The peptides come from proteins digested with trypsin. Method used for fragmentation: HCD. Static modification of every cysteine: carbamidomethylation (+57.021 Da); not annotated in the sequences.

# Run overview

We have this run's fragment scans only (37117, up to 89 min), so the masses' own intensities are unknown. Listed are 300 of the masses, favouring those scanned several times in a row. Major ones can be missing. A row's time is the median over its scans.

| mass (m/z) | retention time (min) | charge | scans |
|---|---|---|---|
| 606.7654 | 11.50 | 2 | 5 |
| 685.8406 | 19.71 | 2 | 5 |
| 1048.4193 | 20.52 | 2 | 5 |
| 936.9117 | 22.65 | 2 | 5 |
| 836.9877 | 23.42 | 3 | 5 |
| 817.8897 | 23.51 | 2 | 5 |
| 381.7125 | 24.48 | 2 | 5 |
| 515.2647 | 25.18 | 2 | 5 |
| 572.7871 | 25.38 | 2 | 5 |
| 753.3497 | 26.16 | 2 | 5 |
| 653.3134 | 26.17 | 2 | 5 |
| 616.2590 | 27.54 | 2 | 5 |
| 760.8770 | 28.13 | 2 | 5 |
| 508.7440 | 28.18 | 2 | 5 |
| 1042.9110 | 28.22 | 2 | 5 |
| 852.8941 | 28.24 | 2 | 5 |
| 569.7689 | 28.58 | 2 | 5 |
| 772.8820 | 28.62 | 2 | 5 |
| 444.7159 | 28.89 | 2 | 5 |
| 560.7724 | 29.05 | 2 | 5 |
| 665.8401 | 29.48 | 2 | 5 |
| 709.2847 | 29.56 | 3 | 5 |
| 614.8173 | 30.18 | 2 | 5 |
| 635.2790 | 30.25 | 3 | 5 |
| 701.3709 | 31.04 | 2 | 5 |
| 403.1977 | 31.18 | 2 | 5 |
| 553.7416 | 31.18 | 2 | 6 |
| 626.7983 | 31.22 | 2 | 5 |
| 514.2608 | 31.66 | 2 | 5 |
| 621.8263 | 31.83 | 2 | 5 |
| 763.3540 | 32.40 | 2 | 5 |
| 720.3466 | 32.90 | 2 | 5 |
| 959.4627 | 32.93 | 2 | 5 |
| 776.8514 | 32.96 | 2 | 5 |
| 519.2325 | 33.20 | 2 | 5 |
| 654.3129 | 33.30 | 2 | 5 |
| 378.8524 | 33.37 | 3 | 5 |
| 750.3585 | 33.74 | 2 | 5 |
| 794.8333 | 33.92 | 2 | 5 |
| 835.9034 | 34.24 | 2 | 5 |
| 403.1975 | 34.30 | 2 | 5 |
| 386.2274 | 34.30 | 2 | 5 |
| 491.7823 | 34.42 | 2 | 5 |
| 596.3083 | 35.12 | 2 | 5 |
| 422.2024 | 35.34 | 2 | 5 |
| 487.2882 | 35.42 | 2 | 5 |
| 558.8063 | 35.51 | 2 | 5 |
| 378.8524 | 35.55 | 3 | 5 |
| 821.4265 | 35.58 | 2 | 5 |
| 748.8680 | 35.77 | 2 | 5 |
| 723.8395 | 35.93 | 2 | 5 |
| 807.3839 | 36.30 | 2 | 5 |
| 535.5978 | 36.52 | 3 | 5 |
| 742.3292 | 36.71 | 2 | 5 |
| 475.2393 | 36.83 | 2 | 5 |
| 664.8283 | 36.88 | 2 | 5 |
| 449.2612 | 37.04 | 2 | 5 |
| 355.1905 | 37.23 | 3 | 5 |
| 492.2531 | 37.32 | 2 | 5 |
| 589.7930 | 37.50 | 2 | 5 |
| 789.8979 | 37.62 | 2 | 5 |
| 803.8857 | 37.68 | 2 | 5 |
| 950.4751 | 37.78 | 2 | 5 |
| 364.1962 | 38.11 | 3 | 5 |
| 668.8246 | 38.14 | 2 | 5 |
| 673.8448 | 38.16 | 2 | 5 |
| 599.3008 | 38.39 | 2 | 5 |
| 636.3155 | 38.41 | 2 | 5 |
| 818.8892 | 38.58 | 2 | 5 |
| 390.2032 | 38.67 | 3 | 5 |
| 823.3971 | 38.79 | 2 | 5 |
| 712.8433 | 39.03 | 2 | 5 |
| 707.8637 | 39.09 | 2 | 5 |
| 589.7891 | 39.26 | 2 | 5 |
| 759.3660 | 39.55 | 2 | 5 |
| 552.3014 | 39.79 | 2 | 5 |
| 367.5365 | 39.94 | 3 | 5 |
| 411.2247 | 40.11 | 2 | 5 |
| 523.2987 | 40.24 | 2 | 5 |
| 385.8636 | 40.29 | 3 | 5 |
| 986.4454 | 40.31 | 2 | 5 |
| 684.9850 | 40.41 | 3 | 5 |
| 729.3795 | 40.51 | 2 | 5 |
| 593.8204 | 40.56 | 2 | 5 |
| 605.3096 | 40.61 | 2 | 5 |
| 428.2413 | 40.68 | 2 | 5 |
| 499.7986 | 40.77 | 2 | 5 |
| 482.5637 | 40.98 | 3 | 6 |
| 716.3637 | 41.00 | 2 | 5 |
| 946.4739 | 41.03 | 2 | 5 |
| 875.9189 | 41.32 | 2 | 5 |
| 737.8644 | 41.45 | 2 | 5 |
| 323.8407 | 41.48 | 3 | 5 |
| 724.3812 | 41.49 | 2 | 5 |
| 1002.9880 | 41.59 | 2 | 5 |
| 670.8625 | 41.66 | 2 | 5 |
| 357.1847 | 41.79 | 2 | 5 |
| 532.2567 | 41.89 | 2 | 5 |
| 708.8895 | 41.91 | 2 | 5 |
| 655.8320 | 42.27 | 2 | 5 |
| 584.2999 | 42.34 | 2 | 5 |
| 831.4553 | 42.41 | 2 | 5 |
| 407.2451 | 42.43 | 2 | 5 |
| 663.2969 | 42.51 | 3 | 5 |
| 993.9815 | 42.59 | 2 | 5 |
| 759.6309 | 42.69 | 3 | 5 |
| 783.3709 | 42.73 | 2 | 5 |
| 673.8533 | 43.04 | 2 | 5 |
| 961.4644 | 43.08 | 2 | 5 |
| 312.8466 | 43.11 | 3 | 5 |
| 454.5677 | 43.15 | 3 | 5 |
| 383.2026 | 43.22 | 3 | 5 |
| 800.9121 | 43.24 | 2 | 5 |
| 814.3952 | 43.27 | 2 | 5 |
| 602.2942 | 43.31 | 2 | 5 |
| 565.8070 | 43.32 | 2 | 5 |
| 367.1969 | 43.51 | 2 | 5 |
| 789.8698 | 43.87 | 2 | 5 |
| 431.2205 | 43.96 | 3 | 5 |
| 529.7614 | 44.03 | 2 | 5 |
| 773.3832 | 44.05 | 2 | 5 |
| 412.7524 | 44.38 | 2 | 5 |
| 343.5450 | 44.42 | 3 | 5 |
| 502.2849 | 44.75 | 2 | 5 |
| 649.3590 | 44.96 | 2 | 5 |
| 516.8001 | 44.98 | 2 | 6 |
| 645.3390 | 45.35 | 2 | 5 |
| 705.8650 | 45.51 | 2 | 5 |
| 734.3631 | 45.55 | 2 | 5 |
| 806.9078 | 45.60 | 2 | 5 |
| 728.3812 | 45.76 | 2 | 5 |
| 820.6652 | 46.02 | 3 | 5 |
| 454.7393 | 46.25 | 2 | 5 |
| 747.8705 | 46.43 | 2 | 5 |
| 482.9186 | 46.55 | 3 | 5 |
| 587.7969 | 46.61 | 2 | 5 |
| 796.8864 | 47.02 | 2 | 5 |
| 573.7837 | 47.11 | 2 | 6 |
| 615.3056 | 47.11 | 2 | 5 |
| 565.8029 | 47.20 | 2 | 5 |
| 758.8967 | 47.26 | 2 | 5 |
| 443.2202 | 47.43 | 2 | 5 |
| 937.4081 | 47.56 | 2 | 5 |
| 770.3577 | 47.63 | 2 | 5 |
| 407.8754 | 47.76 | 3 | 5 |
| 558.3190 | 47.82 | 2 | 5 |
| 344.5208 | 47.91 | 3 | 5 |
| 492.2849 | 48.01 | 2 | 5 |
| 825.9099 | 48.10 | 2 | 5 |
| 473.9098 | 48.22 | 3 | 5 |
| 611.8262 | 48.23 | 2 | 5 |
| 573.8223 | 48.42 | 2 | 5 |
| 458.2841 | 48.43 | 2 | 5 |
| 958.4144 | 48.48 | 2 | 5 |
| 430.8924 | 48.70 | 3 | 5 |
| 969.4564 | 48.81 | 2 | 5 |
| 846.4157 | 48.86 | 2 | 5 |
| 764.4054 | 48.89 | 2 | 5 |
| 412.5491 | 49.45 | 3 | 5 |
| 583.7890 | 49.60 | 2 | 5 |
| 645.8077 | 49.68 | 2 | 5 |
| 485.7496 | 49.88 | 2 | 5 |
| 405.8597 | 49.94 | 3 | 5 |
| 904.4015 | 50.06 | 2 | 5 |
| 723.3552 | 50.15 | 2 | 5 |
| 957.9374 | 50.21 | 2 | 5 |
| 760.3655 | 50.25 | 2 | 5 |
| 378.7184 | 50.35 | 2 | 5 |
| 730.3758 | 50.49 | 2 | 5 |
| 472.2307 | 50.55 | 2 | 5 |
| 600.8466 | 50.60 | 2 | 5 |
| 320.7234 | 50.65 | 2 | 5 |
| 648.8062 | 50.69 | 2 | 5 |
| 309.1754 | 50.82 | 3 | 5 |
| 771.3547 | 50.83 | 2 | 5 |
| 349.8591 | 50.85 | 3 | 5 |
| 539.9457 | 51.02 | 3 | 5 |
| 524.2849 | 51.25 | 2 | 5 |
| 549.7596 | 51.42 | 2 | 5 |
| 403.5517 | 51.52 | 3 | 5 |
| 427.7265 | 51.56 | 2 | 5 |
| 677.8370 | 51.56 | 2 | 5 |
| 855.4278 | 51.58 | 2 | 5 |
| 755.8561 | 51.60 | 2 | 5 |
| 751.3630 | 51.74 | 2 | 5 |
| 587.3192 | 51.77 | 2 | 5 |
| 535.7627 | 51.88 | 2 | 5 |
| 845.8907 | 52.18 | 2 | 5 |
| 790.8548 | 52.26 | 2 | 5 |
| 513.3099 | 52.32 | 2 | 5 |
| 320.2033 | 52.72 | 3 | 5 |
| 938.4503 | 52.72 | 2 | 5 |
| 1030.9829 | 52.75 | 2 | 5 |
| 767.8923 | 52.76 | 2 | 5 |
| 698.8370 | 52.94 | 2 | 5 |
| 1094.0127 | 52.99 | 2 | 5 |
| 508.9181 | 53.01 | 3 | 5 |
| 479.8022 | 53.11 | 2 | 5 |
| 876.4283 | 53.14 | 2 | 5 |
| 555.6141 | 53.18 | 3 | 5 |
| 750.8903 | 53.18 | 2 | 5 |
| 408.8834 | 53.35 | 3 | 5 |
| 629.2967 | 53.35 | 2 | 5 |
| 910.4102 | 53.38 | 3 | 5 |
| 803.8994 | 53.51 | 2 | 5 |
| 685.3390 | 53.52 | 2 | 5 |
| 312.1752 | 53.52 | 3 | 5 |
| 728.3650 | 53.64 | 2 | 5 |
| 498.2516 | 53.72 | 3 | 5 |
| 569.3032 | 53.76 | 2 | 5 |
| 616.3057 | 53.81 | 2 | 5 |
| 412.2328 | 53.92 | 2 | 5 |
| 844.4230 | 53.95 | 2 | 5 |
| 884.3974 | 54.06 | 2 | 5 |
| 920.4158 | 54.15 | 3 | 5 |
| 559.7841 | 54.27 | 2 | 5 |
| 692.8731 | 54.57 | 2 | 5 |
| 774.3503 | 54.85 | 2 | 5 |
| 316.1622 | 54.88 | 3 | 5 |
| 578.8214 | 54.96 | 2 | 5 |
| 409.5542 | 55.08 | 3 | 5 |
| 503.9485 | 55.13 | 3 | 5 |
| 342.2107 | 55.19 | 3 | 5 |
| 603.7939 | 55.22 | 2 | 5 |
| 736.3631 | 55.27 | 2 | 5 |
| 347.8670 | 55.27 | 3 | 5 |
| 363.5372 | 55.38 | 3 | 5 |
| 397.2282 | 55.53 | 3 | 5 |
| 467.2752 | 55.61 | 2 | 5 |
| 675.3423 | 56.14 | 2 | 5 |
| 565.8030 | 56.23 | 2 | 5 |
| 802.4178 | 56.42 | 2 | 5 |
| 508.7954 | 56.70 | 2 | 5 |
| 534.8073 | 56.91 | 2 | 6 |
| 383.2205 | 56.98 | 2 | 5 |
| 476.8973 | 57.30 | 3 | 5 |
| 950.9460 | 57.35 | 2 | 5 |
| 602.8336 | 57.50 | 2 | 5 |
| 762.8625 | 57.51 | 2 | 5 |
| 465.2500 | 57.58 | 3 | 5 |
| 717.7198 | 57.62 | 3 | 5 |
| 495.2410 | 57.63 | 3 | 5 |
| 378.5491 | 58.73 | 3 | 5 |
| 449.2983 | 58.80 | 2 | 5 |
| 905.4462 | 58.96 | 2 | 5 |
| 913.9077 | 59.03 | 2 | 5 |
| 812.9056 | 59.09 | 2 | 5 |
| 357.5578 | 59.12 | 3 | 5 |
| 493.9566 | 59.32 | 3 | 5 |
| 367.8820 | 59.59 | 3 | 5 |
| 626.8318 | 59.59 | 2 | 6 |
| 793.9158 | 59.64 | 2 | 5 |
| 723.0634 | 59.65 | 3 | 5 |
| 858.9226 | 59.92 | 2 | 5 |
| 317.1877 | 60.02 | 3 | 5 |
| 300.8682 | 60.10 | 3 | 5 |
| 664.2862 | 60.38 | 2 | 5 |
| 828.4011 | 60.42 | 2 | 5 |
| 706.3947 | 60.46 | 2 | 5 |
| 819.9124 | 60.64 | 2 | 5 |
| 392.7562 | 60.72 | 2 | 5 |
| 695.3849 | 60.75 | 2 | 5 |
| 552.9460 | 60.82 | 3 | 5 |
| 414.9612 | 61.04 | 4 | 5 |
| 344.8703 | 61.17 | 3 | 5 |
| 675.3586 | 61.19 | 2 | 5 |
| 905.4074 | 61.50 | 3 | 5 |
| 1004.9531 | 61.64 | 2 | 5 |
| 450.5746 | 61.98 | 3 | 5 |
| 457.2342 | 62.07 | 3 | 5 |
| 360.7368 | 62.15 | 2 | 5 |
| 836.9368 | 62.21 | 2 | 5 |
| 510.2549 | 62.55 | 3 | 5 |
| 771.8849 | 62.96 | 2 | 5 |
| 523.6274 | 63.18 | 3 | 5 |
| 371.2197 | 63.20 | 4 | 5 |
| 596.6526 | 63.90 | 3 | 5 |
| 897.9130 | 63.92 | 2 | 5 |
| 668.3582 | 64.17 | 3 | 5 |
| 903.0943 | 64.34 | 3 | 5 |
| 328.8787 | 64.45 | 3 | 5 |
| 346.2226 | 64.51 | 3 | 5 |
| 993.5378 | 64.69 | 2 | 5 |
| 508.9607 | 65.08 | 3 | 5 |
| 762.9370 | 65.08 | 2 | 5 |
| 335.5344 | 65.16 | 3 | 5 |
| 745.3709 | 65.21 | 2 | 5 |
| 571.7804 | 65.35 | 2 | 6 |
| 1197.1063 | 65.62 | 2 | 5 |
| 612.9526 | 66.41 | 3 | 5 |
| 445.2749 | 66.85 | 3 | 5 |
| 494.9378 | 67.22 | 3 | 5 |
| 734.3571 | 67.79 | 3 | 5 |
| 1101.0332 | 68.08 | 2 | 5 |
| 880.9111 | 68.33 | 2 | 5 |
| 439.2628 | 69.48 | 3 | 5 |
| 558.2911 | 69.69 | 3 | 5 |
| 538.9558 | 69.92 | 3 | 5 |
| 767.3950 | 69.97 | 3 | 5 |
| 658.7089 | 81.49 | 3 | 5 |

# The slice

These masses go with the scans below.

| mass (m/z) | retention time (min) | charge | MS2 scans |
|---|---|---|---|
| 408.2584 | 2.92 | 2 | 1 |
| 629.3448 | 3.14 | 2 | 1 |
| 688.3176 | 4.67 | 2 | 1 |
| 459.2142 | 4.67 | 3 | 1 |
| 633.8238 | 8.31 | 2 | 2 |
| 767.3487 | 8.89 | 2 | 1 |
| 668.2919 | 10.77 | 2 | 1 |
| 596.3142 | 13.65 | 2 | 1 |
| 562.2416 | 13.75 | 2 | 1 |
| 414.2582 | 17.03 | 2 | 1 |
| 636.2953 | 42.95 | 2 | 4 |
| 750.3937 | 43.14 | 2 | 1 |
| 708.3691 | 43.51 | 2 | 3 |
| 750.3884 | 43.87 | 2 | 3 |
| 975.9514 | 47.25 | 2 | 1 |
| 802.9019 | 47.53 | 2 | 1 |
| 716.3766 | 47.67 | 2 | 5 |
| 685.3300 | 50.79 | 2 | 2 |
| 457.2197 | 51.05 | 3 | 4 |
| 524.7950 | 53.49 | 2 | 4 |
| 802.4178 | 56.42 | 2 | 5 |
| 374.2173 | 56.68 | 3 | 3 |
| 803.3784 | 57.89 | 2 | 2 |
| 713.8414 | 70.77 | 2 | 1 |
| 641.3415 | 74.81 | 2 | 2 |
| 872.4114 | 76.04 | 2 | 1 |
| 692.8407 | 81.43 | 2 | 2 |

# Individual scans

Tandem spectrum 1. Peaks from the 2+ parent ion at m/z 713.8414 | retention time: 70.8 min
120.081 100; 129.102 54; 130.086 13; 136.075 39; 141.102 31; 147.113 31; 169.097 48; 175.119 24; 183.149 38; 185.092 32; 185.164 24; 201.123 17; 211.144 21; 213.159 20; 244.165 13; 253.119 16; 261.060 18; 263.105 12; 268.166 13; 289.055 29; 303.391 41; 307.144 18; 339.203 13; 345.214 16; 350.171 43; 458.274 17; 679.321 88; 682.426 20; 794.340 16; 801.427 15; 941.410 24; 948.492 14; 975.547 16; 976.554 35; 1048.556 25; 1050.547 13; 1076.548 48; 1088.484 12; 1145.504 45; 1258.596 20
Leading candidate: APLGFFDPAGFCK, 99%
Peaks accounted for: imm(F) (120.081) | y1-H2O (129.102) | y1-NH3 (130.086) | a2 (141.102) | y1 (147.113) | b2 (169.097) | int PL-CO (183.149) | int PL (211.144) | int PLG (268.166) | y2 (307.144) | b4 (339.203) | y6 (679.321) | y7 (794.340) | y8 (941.410) | y9 (1088.484) | y10 (1145.504) | y11 (1258.596)

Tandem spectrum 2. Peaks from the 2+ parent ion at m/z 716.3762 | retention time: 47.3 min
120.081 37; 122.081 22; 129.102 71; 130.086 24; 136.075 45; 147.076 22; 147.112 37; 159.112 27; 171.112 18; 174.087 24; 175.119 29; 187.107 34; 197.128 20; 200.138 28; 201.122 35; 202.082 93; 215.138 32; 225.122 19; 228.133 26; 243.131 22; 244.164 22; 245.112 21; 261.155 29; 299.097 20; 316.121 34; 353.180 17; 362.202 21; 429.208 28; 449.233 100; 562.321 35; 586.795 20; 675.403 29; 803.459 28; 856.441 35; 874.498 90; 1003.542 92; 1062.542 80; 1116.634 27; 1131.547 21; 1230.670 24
Leading candidate: SVISSTPSEDALPK as its M+1 isotope, 85%
Peaks accounted for: y1-H2O (129.102) | y1-NH3 (130.086) | y1 (147.112) | a2 (159.112) | b2 (187.107) | y2 (244.164) | y8 (856.441) | y11 (1131.547)

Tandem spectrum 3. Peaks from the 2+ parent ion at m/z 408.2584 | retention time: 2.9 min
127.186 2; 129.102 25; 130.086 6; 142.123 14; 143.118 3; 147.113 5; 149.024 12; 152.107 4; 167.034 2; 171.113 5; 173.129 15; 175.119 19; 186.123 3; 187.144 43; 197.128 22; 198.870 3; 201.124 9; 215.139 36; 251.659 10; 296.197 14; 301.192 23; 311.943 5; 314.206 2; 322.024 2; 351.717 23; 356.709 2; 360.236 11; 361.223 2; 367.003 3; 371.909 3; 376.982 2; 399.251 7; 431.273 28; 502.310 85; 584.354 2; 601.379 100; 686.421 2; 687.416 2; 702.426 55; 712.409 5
Leading candidate: ITVAAGKR, 98%
Peaks accounted for: int VA-CO (143.118) | int VA (171.113) | int TV-CO (173.129) | y1 (175.119) | int GK (186.123) | a2 (187.144) | b2-H2O (197.128) | int TV (201.124) | b2 (215.139) | y5++ (251.659) | b3-H2O (296.197) | y6++ (301.192) | b3 (314.206) | y7++ (351.717) | y3 (360.236) | parent-H2O++ (399.251) | y4 (431.273) | y5 (502.310) | y6-NH3 (584.354) | y6 (601.379) | y7 (702.426)

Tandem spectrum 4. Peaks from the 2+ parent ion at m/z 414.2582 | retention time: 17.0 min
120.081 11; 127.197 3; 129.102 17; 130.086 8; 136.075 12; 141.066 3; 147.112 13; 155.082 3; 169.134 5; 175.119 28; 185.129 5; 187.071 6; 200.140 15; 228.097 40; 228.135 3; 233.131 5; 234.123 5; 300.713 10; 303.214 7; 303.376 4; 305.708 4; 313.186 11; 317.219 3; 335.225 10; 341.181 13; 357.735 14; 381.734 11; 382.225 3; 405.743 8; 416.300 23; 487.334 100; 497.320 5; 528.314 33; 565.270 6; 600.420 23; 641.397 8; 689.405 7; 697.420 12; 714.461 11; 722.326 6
Leading candidate: [+42.0106]-ANIAIKR, 50%; alternatively [+42.0106]-ANLALKR, 50%
The sequence fits with Ile and with Leu.
Peaks accounted for under the best match: y1 (175.119) | int IA (185.129) | int NI-CO (200.140) | b2 (228.097) | int NI (228.135) | y5++ (300.713) | y2 (303.214) | a3 (313.186) | b3 (341.181) | y6++ (357.735) | parent-NH3++ (405.743) | y3 (416.300) | y4 (487.334) | y5 (600.420) | y6 (714.461)

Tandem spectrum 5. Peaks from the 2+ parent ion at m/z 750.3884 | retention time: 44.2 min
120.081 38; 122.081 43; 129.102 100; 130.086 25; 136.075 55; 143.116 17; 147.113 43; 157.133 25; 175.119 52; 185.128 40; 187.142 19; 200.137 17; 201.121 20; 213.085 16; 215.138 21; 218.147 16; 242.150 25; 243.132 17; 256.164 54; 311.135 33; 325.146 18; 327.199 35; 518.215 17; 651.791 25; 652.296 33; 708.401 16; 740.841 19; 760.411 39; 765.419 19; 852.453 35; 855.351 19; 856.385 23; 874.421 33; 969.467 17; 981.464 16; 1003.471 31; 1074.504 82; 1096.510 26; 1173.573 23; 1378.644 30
Leading candidate: ALAAVAEAQQEAEAK, 99%
Peaks accounted for: y1-H2O (129.102) | y1-NH3 (130.086) | y1 (147.113) | a2 (157.133) | b2 (185.128) | y2-H2O (200.137) | y2-NH3 (201.121) | y2 (218.147) | int AAV (242.150) | b3 (256.164) | b4 (327.199) | y8 (874.421) | y9 (1003.471) | y10 (1074.504) | y11 (1173.573)

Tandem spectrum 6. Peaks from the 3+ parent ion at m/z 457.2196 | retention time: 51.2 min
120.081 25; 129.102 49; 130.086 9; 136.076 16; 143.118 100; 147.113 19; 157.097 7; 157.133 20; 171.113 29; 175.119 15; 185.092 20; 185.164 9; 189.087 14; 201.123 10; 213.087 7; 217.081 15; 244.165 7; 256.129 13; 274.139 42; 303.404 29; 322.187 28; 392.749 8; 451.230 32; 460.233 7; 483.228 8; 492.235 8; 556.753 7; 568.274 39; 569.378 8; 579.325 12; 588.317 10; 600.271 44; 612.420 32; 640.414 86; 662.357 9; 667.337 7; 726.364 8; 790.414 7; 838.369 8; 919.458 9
Leading candidate: GLSEEQM[+15.9949]KEFR, 99%
Peaks accounted for: imm(F) (120.081) | a2 (143.118) | b2 (171.113) | y1 (175.119) | y2 (322.187) | y3 (451.230) | y7-CH4SO++ (460.233) | y7-H2O++ (483.228) | y7++ (492.235) | y8++ (556.753) | y9-CH4SO++ (568.274) | y4 (579.325) | y9++ (600.271) | y5 (726.364) | y7-CH4SO (919.458)

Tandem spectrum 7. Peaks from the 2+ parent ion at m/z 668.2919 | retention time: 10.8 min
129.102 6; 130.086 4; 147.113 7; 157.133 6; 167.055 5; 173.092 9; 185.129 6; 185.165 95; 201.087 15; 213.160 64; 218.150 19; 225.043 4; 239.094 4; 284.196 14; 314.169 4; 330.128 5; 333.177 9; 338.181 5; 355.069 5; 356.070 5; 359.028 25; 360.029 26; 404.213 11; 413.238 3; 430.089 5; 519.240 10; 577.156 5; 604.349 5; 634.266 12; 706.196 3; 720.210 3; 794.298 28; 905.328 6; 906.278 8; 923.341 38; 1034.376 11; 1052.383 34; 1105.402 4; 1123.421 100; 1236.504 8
Leading candidate: VLAEECDDADAK, 99%
Peaks accounted for: y1-H2O (129.102) | y1-NH3 (130.086) | y1 (147.113) | int LA-CO (157.133) | int AE-CO (173.092) | int LA (185.129) | a2 (185.165) | int AE (201.087) | b2 (213.160) | y2 (218.150) | b3 (284.196) | int LAE (314.169) | int AEE (330.128) | y3 (333.177) | y4 (404.213) | b4 (413.238) | y5 (519.240) | y6 (634.266) | y7 (794.298) | y8-H2O (905.328) | y8 (923.341) | y9-H2O (1034.376) | y9 (1052.383) | y10-H2O (1105.402) | y10 (1123.421) | y11 (1236.504)

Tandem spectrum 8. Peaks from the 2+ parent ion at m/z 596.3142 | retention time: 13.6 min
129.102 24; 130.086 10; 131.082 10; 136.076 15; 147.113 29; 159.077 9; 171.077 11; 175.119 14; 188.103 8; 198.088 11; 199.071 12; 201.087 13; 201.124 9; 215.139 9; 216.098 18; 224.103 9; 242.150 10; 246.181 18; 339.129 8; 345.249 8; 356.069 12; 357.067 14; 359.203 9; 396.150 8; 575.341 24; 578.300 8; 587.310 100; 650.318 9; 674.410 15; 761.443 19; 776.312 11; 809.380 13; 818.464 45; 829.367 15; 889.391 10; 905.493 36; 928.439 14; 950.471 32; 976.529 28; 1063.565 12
Leading candidate: QSASGSVTEVVK, 99%
Peaks accounted for: y1-H2O (129.102) | y1-NH3 (130.086) | int SA-CO (131.082) | y1 (147.113) | int SA (159.077) | a2 (188.103) | b2-H2O (198.088) | b2-NH3 (199.071) | int VT (201.124) | b2 (216.098) | y2 (246.181) | y3 (345.249) | y5 (575.341) | parent-H2O++ (587.310) | y6 (674.410) | y7 (761.443) | y8 (818.464) | b9-H2O (829.367) | y9 (905.493) | b10-H2O (928.439) | y10 (976.529) | y11 (1063.565)

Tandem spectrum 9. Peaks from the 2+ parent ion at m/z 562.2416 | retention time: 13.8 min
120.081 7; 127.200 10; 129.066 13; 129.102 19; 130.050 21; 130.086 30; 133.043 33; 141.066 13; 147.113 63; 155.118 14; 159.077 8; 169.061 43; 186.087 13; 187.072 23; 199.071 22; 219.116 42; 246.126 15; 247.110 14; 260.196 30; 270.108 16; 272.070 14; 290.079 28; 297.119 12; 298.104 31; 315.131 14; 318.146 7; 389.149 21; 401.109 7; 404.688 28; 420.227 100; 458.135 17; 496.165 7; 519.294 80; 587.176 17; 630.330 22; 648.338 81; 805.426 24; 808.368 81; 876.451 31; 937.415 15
Leading candidate: EGECEVCIK, 99%
Peaks accounted for: y1-H2O (129.102) | y1-NH3 (130.086) | imm(C(cam)) (133.043) | y1 (147.113) | a2 (159.077) | b2-H2O (169.061) | b2 (187.072) | y2 (260.196) | int EC-H2O (272.070) | int EC (290.079) | b3-H2O (298.104) | int CEV (389.149) | y6++ (404.688) | y3 (420.227) | b4-H2O (458.135) | y4 (519.294) | b5-H2O (587.176) | y5-H2O (630.330) | y5 (648.338) | y6 (808.368) | y7 (937.415)

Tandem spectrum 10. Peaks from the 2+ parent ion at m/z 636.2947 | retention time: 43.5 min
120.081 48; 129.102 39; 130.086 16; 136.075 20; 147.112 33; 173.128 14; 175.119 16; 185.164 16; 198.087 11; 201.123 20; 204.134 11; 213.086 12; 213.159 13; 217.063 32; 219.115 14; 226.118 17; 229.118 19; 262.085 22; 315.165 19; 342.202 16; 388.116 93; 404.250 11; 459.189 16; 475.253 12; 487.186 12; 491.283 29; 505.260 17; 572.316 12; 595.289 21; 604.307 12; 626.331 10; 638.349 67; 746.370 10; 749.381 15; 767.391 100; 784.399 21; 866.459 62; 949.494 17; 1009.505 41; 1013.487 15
Leading candidate: EEM[+15.9949]VEFSSGLK, 99%
Peaks accounted for: imm(F) (120.081) | y1-H2O (129.102) | y1-NH3 (130.086) | y1 (147.112) | int VE-CO (201.123) | int VE (229.118) | b3-H2O (388.116) | y4 (404.250) | b4-H2O (487.186) | y5 (491.283) | y6 (638.349) | y7-H2O (749.381) | y7 (767.391) | y8 (866.459) | y9-CH4SO (949.494) | y9 (1013.487)

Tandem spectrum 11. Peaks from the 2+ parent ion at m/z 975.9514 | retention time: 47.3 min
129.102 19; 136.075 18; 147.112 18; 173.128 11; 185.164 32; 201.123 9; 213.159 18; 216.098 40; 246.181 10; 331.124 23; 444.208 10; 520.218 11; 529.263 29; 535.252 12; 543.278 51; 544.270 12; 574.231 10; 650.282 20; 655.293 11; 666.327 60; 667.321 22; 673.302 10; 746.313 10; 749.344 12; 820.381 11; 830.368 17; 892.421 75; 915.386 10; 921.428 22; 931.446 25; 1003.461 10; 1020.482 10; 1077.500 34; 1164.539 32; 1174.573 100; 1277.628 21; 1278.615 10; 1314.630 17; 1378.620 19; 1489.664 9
Leading candidate: NTDLQGM[+15.9949]PGVTAVDCDLK as its M+1 isotope, 98%
Peaks accounted for: y1-H2O (129.102) | y1 (147.112) | b2 (216.098) | b3 (331.124) | b4 (444.208) | y4 (535.252) | y5 (650.282) | y6 (749.344) | y7 (820.381) | y8 (921.428) | y9-NH3 (1003.461) | y11 (1174.573) | y13-CH4SO (1314.630) | y13 (1378.620) | y14-NH3 (1489.664)

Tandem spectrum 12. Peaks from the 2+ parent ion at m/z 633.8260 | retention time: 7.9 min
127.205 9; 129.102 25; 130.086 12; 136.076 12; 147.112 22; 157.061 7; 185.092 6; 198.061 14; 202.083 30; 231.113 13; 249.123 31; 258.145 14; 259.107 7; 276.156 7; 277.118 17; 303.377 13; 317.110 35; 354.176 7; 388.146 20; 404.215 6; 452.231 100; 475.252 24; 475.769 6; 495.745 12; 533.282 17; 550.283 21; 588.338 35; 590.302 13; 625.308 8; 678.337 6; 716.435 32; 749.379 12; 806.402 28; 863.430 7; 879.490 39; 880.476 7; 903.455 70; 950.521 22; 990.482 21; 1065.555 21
Leading candidate: SNDAYKLAQEK, 90%
Peaks accounted for: y1-H2O (129.102) | y1-NH3 (130.086) | imm(Y) (136.076) | y1 (147.112) | b2 (202.083) | y2-H2O (258.145) | y2 (276.156) | b3 (317.110) | b4 (388.146) | y3 (404.215) | y4 (475.252) | y8++ (475.769) | y9++ (533.282) | y5 (588.338) | y10++ (590.302) | parent-NH3++ (625.308) | y6 (716.435) | b8 (863.430) | y7 (879.490) | y8 (950.521) | y9 (1065.555)

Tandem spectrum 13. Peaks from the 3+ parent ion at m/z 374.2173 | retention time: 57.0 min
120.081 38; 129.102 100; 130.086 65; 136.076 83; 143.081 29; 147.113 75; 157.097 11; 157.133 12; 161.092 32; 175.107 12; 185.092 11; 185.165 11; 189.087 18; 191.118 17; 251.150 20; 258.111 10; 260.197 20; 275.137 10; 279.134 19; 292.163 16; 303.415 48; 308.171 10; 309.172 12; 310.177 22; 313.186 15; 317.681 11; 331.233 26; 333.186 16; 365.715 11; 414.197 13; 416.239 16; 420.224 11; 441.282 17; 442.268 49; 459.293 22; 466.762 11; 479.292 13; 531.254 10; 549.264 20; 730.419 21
Leading candidate: unidentified

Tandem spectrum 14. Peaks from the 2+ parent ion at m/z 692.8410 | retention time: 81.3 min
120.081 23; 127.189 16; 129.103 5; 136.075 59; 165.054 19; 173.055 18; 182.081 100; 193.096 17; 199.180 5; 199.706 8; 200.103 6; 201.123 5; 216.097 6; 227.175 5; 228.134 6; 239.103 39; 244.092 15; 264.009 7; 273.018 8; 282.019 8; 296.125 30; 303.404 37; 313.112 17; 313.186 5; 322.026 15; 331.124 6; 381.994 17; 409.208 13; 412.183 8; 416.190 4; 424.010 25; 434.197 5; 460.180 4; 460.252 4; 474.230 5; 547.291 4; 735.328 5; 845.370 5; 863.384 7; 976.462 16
Leading candidate: DGASVSFAQIIGGY, 99%
Peaks accounted for: imm(F) (120.081) | imm(Y) (136.075) | b2 (173.055) | y1 (182.081) | int II-CO (199.180) | int AQ (200.103) | a3 (216.097) | int II (227.175) | int IGG (228.134) | y2 (239.103) | b3 (244.092) | y3 (296.125) | b4-H2O (313.112) | int AQI (313.186) | b4 (331.124) | y4 (409.208) | b5-H2O (412.183) | int FAQI (460.252) | b8 (735.328) | b9-H2O (845.370) | b9 (863.384) | b10 (976.462)

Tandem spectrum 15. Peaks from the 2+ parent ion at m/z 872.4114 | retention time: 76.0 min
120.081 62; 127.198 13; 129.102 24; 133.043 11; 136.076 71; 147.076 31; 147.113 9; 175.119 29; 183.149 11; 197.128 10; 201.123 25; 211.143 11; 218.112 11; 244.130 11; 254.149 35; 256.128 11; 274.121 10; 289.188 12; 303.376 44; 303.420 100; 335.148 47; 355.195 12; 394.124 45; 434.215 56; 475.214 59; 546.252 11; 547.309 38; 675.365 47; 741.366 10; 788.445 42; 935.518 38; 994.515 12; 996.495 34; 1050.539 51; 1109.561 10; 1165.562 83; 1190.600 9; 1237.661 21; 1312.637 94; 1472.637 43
Leading candidate: GTLCFDDFLQIVCR, 99%
Peaks accounted for: imm(F) (120.081) | imm(C(cam)) (133.043) | y1 (175.119) | b3-H2O (254.149) | int LC (274.121) | y2 (335.148) | y3 (434.215) | y4 (547.309) | y5 (675.365) | y6 (788.445) | y7 (935.518) | y8 (1050.539) | y9 (1165.562) | y10 (1312.637) | y11 (1472.637)

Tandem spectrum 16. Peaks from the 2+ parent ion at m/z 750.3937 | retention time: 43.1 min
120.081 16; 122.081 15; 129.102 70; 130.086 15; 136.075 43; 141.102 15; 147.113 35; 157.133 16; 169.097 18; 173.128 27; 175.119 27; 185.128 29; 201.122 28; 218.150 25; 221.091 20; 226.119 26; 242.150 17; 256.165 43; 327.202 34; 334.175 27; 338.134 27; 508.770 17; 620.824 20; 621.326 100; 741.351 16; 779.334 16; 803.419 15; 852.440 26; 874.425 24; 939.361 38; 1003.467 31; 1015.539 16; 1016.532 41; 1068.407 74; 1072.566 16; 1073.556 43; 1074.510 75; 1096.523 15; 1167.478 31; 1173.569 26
The same precursor as scan 5. The peaks in common include scan 5's b3, b4, y1, y2, y8, y9, y10 and y11.
Leading candidate: ALAAVAEAQQEAEAK, 90%
Peaks accounted for: y1-H2O (129.102) | y1-NH3 (130.086) | y1 (147.113) | a2 (157.133) | b2 (185.128) | y2-NH3 (201.122) | y2 (218.150) | int AAV (242.150) | b3 (256.165) | b4 (327.202) | y8 (874.425) | y9 (1003.467) | y10 (1074.510) | y11 (1173.569)

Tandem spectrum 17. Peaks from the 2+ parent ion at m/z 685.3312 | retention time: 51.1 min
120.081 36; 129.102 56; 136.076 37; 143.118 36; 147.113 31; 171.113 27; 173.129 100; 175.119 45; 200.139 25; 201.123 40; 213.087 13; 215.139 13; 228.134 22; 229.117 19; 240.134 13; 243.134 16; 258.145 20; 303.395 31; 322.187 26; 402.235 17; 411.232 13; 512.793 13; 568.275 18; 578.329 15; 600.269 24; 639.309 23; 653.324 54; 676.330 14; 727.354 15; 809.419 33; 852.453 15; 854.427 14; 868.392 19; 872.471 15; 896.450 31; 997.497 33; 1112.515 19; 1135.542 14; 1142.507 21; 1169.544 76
Same neutral mass as scan 6, in a different charge state and at about the same time. Shared peaks include scan 6's b2, y1, y2 and y9++.
Leading candidate: GLSEEQM[+15.9949]KEFR, 90%
Peaks accounted for: imm(F) (120.081) | a2 (143.118) | b2 (171.113) | y1 (175.119) | b3-H2O (240.134) | b3 (258.145) | y2 (322.187) | y9-CH4SO++ (568.275) | y9++ (600.269) | parent-CH4SO++ (653.324) | y6 (854.427) | y8 (1112.515) | y9-CH4SO (1135.542)

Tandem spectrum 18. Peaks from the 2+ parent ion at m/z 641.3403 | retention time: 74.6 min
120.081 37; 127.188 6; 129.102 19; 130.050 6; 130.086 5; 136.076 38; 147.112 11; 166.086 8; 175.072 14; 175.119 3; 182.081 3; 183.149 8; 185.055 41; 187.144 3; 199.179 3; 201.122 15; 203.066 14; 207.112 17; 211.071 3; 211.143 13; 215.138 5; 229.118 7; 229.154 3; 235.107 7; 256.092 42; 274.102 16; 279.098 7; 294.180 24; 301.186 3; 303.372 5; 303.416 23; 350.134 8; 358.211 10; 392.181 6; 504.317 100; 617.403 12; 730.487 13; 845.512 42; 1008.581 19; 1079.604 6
Leading candidate: DSAYDLIPIFK, 99%
Peaks accounted for: imm(F) (120.081) | y1-H2O (129.102) | y1-NH3 (130.086) | imm(Y) (136.076) | y1 (147.112) | a2 (175.072) | int IP-CO (183.149) | b2-H2O (185.055) | int DL-CO (201.122) | b2 (203.066) | int AY-CO (207.112) | int IP (211.143) | int DL (229.118) | int AY (235.107) | b3-H2O (256.092) | b3 (274.102) | int YD (279.098) | y2 (294.180) | int AYD (350.134) | int PIF (358.211) | int YDL (392.181) | y4 (504.317) | y5 (617.403) | y6 (730.487) | y7 (845.512) | y8 (1008.581) | y9 (1079.604)

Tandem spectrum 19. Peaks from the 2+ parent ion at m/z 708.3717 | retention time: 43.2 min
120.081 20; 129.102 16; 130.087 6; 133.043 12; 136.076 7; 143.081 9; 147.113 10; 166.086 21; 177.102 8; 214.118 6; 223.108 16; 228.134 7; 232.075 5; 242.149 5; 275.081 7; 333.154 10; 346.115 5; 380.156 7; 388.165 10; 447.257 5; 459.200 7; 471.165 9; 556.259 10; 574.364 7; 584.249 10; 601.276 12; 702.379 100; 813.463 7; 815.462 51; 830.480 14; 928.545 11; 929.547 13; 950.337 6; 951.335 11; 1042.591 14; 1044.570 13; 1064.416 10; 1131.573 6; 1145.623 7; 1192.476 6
Leading candidate: AAACNIIPSATGAAK, 99%
Peaks accounted for: y1-H2O (129.102) | y1-NH3 (130.087) | imm(C(cam)) (133.043) | b2 (143.081) | y1 (147.113) | b3 (214.118) | int NI (228.134) | int AC (232.075) | int CN (275.081) | int CNI (388.165) | y5 (447.257) | int ACNI (459.200) | b5-NH3 (471.165) | b6-NH3 (584.249) | b6 (601.276) | y8 (702.379) | y9 (815.462) | y10 (928.545) | y10 13C (929.547) | y11 (1042.591)

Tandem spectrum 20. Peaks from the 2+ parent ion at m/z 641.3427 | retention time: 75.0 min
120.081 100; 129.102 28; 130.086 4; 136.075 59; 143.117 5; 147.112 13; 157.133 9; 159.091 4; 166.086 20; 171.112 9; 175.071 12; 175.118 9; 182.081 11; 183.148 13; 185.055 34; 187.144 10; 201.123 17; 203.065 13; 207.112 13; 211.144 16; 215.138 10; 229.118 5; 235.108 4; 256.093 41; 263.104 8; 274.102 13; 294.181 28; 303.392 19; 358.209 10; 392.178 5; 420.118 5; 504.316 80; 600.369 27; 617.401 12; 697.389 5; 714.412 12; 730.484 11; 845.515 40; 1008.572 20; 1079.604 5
Same precursor as scan 18 and at about the same time. The peaks in common include scan 18's y1, y2, y4, y5, y6, y7, y8 and y9.
Leading candidate: DSAYDLIPIFK, 99%
Peaks accounted for: imm(F) (120.081) | y1-H2O (129.102) | y1-NH3 (130.086) | imm(Y) (136.075) | y1 (147.112) | a2 (175.071) | int IP-CO (183.148) | b2-H2O (185.055) | int DL-CO (201.123) | b2 (203.065) | int AY-CO (207.112) | int IP (211.144) | int DL (229.118) | int AY (235.108) | b3-H2O (256.093) | b3 (274.102) | y2 (294.181) | int PIF (358.209) | int YDL (392.178) | y4 (504.316) | y5-NH3 (600.369) | y5 (617.401) | y6 (730.484) | y7 (845.515) | y8 (1008.572) | y9 (1079.604)

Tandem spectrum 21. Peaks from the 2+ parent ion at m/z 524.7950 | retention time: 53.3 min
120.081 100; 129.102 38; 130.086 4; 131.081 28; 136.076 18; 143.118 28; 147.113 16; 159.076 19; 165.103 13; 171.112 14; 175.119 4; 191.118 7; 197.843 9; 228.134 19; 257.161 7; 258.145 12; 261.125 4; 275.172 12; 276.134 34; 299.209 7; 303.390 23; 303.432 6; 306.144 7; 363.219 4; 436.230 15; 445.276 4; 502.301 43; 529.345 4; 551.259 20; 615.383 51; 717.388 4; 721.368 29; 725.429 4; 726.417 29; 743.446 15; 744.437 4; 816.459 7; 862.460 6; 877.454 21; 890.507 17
Leading candidate: SAFQLGGIQK, 99%
Peaks accounted for: imm(F) (120.081) | y1-H2O (129.102) | y1-NH3 (130.086) | a2 (131.081) | int LG-CO (143.118) | y1 (147.113) | b2 (159.076) | int LG (171.112) | int LGG (228.134) | y2-H2O (257.161) | y2-NH3 (258.145) | y2 (275.172) | int FQ (276.134) | b3 (306.144) | y4 (445.276) | y5 (502.301) | y6 (615.383) | y7-NH3 (726.417) | y7 (743.446) | y8 (890.507)

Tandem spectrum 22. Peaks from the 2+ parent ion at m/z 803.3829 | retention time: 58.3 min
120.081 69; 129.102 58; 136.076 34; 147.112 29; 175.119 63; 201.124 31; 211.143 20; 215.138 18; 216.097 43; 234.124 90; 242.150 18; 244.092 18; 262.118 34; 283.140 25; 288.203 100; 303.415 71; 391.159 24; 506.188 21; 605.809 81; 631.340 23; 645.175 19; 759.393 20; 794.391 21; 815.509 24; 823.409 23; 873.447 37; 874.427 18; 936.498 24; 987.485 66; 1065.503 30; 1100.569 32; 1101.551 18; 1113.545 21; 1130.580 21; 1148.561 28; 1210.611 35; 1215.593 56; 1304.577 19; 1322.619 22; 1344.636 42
Leading candidate: NFEDLNNQLDDIR, 99%
Peaks accounted for: imm(F) (120.081) | y1 (175.119) | a2 (234.124) | int QL (242.150) | b2 (262.118) | y2 (288.203) | b3 (391.159) | b4 (506.188) | y5 (631.340) | y6 (759.393) | y7 (873.447) | y8 (987.485) | y9 (1100.569) | y10 (1215.593) | y11 (1344.636)

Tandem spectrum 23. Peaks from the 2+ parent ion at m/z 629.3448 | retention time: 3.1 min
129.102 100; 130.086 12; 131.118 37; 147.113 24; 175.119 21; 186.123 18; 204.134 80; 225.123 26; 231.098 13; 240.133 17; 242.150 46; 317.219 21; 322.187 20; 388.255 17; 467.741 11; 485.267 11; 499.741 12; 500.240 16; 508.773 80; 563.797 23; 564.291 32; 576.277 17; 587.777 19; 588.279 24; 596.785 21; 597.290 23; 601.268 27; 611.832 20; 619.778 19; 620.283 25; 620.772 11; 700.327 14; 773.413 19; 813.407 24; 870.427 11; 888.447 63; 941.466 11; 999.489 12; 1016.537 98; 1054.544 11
Leading candidate: LQKDQQEAIGK, 99%
Peaks accounted for: y1-H2O (129.102) | y1-NH3 (130.086) | y1 (147.113) | y2-H2O (186.123) | y2 (204.134) | b2-NH3 (225.123) | b2 (242.150) | y3 (317.219) | y4 (388.255) | b4 (485.267) | y9++ (508.773) | y10-H2O++ (563.797) | y10-NH3++ (564.291) | y7 (773.413) | b7 (870.427) | y8 (888.447) | b8 (941.466) | y9 (1016.537) | b9 (1054.544)

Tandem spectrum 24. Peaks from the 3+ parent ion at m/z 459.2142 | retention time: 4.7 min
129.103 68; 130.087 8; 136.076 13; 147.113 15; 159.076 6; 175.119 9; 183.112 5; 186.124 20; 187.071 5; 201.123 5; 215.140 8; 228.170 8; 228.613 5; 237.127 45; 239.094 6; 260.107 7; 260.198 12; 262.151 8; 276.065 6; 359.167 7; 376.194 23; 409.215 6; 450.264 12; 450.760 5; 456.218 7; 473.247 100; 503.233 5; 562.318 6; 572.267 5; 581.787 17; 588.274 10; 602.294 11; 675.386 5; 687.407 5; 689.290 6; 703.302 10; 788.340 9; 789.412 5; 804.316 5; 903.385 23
Leading candidate: VKVCDADDPNSR, 99%
Peaks accounted for: int DA-CO (159.076) | y1 (175.119) | int DA (187.071) | b2 (228.170) | y4-NH3++ (228.613) | y4++ (237.127) | int VC (260.107) | y2 (262.151) | int CD (276.065) | y3-NH3 (359.167) | y3 (376.194) | y4-NH3 (456.218) | y4 (473.247) | y5 (588.274) | b5 (602.294) | y6 (703.302) | b8 (903.385)

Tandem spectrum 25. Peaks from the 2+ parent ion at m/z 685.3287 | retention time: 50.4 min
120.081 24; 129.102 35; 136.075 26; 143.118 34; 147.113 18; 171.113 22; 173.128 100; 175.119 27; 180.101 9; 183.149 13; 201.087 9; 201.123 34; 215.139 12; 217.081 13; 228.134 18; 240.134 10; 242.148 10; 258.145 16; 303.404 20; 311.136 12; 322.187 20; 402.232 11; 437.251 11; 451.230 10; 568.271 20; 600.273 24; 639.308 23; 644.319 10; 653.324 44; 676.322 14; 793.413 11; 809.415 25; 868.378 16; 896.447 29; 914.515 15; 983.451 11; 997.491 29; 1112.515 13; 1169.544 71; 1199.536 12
Same precursor as scan 17. The peaks in common include scan 17's b2, b3, y1, y2 and y9++.
Leading candidate: GLSEEQM[+15.9949]KEFR, 99%
Peaks accounted for: imm(F) (120.081) | a2 (143.118) | b2 (171.113) | y1 (175.119) | b3-H2O (240.134) | b3 (258.145) | y2 (322.187) | y3 (451.230) | y9-CH4SO++ (568.271) | y9++ (600.273) | parent-CH4SO++ (653.324) | parent-H2O++ (676.322) | y9 (1199.536)

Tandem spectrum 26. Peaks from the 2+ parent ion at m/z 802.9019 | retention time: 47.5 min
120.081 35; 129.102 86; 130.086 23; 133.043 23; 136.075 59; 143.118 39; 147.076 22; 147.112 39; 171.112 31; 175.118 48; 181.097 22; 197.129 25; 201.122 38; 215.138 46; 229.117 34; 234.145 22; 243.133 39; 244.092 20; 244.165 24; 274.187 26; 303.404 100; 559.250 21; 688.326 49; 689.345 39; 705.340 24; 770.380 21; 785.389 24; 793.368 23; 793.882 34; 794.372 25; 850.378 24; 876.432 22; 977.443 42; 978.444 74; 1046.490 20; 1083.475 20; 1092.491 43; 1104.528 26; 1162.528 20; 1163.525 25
Leading candidate: ISQLESELN[+0.9840]DLQSK, 40%; alternatively ISQLESELNDLQ[+0.9840]SK, 20%
The site of the modification is ambiguous.
Peaks accounted for under the best match: y1-H2O (129.102) | y1-NH3 (130.086) | y1 (147.112) | b2 (201.122) | y2 (234.145) | y6 (705.340) | y10 (1163.525)

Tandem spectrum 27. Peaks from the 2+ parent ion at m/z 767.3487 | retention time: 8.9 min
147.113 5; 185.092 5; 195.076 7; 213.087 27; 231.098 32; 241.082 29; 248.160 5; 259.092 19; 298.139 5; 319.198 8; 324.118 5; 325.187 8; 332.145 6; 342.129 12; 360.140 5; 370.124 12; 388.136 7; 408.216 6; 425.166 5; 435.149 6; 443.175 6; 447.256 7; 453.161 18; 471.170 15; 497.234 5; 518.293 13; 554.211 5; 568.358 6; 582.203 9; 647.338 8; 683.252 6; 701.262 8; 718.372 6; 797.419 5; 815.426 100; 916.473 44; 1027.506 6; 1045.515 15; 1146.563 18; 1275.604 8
Leading candidate: unidentified

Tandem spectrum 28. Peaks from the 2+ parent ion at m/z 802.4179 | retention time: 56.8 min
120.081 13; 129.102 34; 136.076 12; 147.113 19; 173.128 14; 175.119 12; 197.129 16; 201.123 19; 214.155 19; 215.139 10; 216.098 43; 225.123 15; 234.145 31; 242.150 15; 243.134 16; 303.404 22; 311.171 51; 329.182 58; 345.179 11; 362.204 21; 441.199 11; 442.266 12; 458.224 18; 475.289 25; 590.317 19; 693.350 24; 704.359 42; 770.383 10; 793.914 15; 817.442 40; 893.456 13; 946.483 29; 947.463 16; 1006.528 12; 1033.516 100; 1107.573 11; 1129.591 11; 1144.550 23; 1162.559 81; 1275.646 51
Leading candidate: ISQLESELNDLQSK, 90%
Peaks accounted for: y1-H2O (129.102) | y1 (147.113) | a2 (173.128) | b2 (201.123) | int QL-CO (214.155) | int LE-CO (215.139) | int SQ (216.098) | int LE-H2O (225.123) | y2 (234.145) | int QL (242.150) | int LE (243.134) | b3-H2O (311.171) | b3 (329.182) | y3-NH3 (345.179) | y3 (362.204) | b4 (442.266) | int SQLE (458.224) | y4 (475.289) | y5 (590.317) | y12-H2O++ (693.350) | y6 (704.359) | y7 (817.442) | y8 (946.483) | y9 (1033.516) | y10-H2O (1144.550) | y10 (1162.559) | y11 (1275.646)

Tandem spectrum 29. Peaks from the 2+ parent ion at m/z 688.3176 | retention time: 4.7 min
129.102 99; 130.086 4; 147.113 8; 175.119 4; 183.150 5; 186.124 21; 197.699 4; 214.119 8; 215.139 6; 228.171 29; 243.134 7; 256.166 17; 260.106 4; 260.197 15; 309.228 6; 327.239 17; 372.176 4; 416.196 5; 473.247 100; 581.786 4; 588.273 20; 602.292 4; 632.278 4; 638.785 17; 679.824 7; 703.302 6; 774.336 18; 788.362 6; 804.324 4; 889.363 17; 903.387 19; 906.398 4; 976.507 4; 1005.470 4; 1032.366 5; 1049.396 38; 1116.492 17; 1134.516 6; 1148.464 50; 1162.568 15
The same neutral mass as scan 24, in a different charge state and at about the same time. Recurring here: that scan's b2, b5, b8, y1, y4, y5 and y6.
Leading candidate: VKVCDADDPNSR, 99%
Peaks accounted for: y1 (175.119) | b2 (228.171) | int VC (260.106) | b3-H2O (309.228) | b3 (327.239) | y4 (473.247) | y5 (588.273) | b5 (602.292) | y11++ (638.785) | y6 (703.302) | y7 (774.336) | b7 (788.362) | y8 (889.363) | b8 (903.387) | y9-NH3 (1032.366) | y9 (1049.396) | y10 (1148.464)

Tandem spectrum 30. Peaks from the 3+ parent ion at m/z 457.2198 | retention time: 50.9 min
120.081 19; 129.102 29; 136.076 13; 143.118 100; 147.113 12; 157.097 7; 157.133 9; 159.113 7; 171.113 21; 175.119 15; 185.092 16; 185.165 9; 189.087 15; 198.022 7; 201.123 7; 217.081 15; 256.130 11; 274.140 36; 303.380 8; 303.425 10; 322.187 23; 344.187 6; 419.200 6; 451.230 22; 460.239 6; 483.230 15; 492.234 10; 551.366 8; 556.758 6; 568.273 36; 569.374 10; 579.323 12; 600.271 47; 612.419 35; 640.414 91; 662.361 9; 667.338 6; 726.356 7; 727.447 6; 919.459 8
Same precursor as scan 6 and at about the same time. Shared peaks include that scan's y1, y2, y3, y4, y5, y7++, y8++ and y9++.
Leading candidate: GLSEEQM[+15.9949]KEFR, 99%
Peaks accounted for: imm(F) (120.081) | a2 (143.118) | b2 (171.113) | y1 (175.119) | int SE-CO (189.087) | int LS (201.123) | int SE (217.081) | y2 (322.187) | y6-NH3++ (419.200) | y3 (451.230) | y7-H2O++ (483.230) | y7++ (492.234) | y8++ (556.758) | y9-CH4SO++ (568.273) | y4 (579.323) | y9++ (600.271) | y5-CH4SO (662.361) | y5 (726.356) | y7-CH4SO (919.459)

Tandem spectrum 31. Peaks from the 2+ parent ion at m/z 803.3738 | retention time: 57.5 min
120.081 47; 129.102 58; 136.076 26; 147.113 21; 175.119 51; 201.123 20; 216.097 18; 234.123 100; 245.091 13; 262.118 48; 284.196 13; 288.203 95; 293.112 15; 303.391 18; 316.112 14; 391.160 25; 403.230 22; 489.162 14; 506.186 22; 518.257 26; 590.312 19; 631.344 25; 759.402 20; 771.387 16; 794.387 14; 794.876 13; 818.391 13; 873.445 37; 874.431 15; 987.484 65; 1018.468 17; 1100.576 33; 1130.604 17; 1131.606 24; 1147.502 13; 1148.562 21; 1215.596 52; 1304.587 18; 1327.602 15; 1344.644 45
Same precursor as scan 22. Recurring here: scan 22's y2, y5, y6, y7, y8, y9, y10 and y11.
Leading candidate: NFEDLNNQLDDIR, 90%
Peaks accounted for: imm(F) (120.081) | y1 (175.119) | a2 (234.123) | b2-NH3 (245.091) | b2 (262.118) | y2 (288.203) | b3 (391.160) | y3 (403.230) | b4-NH3 (489.162) | b4 (506.186) | y4 (518.257) | y5 (631.344) | y6 (759.402) | y7 (873.445) | y8 (987.484) | y9 (1100.576) | y10 (1215.596) | y11-NH3 (1327.602) | y11 (1344.644)

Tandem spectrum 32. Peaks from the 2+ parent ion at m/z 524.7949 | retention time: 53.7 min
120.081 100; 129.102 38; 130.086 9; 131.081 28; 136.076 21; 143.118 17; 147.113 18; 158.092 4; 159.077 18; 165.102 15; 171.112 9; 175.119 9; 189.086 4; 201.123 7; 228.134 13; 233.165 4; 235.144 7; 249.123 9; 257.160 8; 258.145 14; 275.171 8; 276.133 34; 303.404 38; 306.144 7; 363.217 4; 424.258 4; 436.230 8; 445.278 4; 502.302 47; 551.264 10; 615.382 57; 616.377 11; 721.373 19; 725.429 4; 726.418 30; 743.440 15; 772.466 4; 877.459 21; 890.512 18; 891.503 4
The same precursor as scan 21 and at about the same time. Shared peaks include scan 21's b3, y1, y2, y4, y5, y6, y7 and y8.
Leading candidate: SAFQLGGIQK, 99%
Peaks accounted for: imm(F) (120.081) | y1-H2O (129.102) | y1-NH3 (130.086) | a2 (131.081) | int LG-CO (143.118) | y1 (147.113) | b2 (159.077) | int LG (171.112) | int LGG (228.134) | y2-H2O (257.160) | y2-NH3 (258.145) | y2 (275.171) | int FQ (276.133) | b3 (306.144) | y4 (445.278) | y5 (502.302) | y6 (615.382) | y7-NH3 (726.418) | y7 (743.440) | y8 (890.512)

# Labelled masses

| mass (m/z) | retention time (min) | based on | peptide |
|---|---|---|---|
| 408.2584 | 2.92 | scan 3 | ITVAAGKR |
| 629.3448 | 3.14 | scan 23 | LQKDQQEAIGK |
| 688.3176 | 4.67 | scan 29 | VKVCDADDPNSR |
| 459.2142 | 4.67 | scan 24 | VKVCDADDPNSR |
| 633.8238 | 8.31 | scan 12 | SNDAYKLAQEK |
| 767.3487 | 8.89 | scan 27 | unknown |
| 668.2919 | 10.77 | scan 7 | VLAEECDDADAK |
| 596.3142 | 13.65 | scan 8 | QSASGSVTEVVK |
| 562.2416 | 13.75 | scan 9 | EGECEVCIK |
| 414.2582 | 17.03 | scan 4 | [+42.0106]-ANIAIKR (I or L uncertain) |
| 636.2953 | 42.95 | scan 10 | EEM[+15.9949]VEFSSGLK |
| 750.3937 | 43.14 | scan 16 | ALAAVAEAQQEAEAK |
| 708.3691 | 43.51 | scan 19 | AAACNIIPSATGAAK |
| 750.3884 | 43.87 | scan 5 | ALAAVAEAQQEAEAK |
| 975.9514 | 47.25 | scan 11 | NTDLQGM[+15.9949]PGVTAVDCDLK as its M+1 isotope |
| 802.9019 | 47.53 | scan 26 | ISQLESELN[+0.9840]DLQSK (only a guess) |
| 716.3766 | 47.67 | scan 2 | SVISSTPSEDALPK as its M+1 isotope |
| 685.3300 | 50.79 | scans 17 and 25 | GLSEEQM[+15.9949]KEFR |
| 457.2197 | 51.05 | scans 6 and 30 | GLSEEQM[+15.9949]KEFR |
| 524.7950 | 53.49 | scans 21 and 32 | SAFQLGGIQK |
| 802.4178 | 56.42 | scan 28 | ISQLESELNDLQSK |
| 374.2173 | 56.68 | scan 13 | unknown |
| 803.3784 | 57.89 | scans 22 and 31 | NFEDLNNQLDDIR |
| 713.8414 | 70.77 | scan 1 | APLGFFDPAGFCK |
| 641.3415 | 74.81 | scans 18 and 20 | DSAYDLIPIFK |
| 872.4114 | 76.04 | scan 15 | GTLCFDDFLQIVCR |
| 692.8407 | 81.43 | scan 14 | DGASVSFAQIIGGY |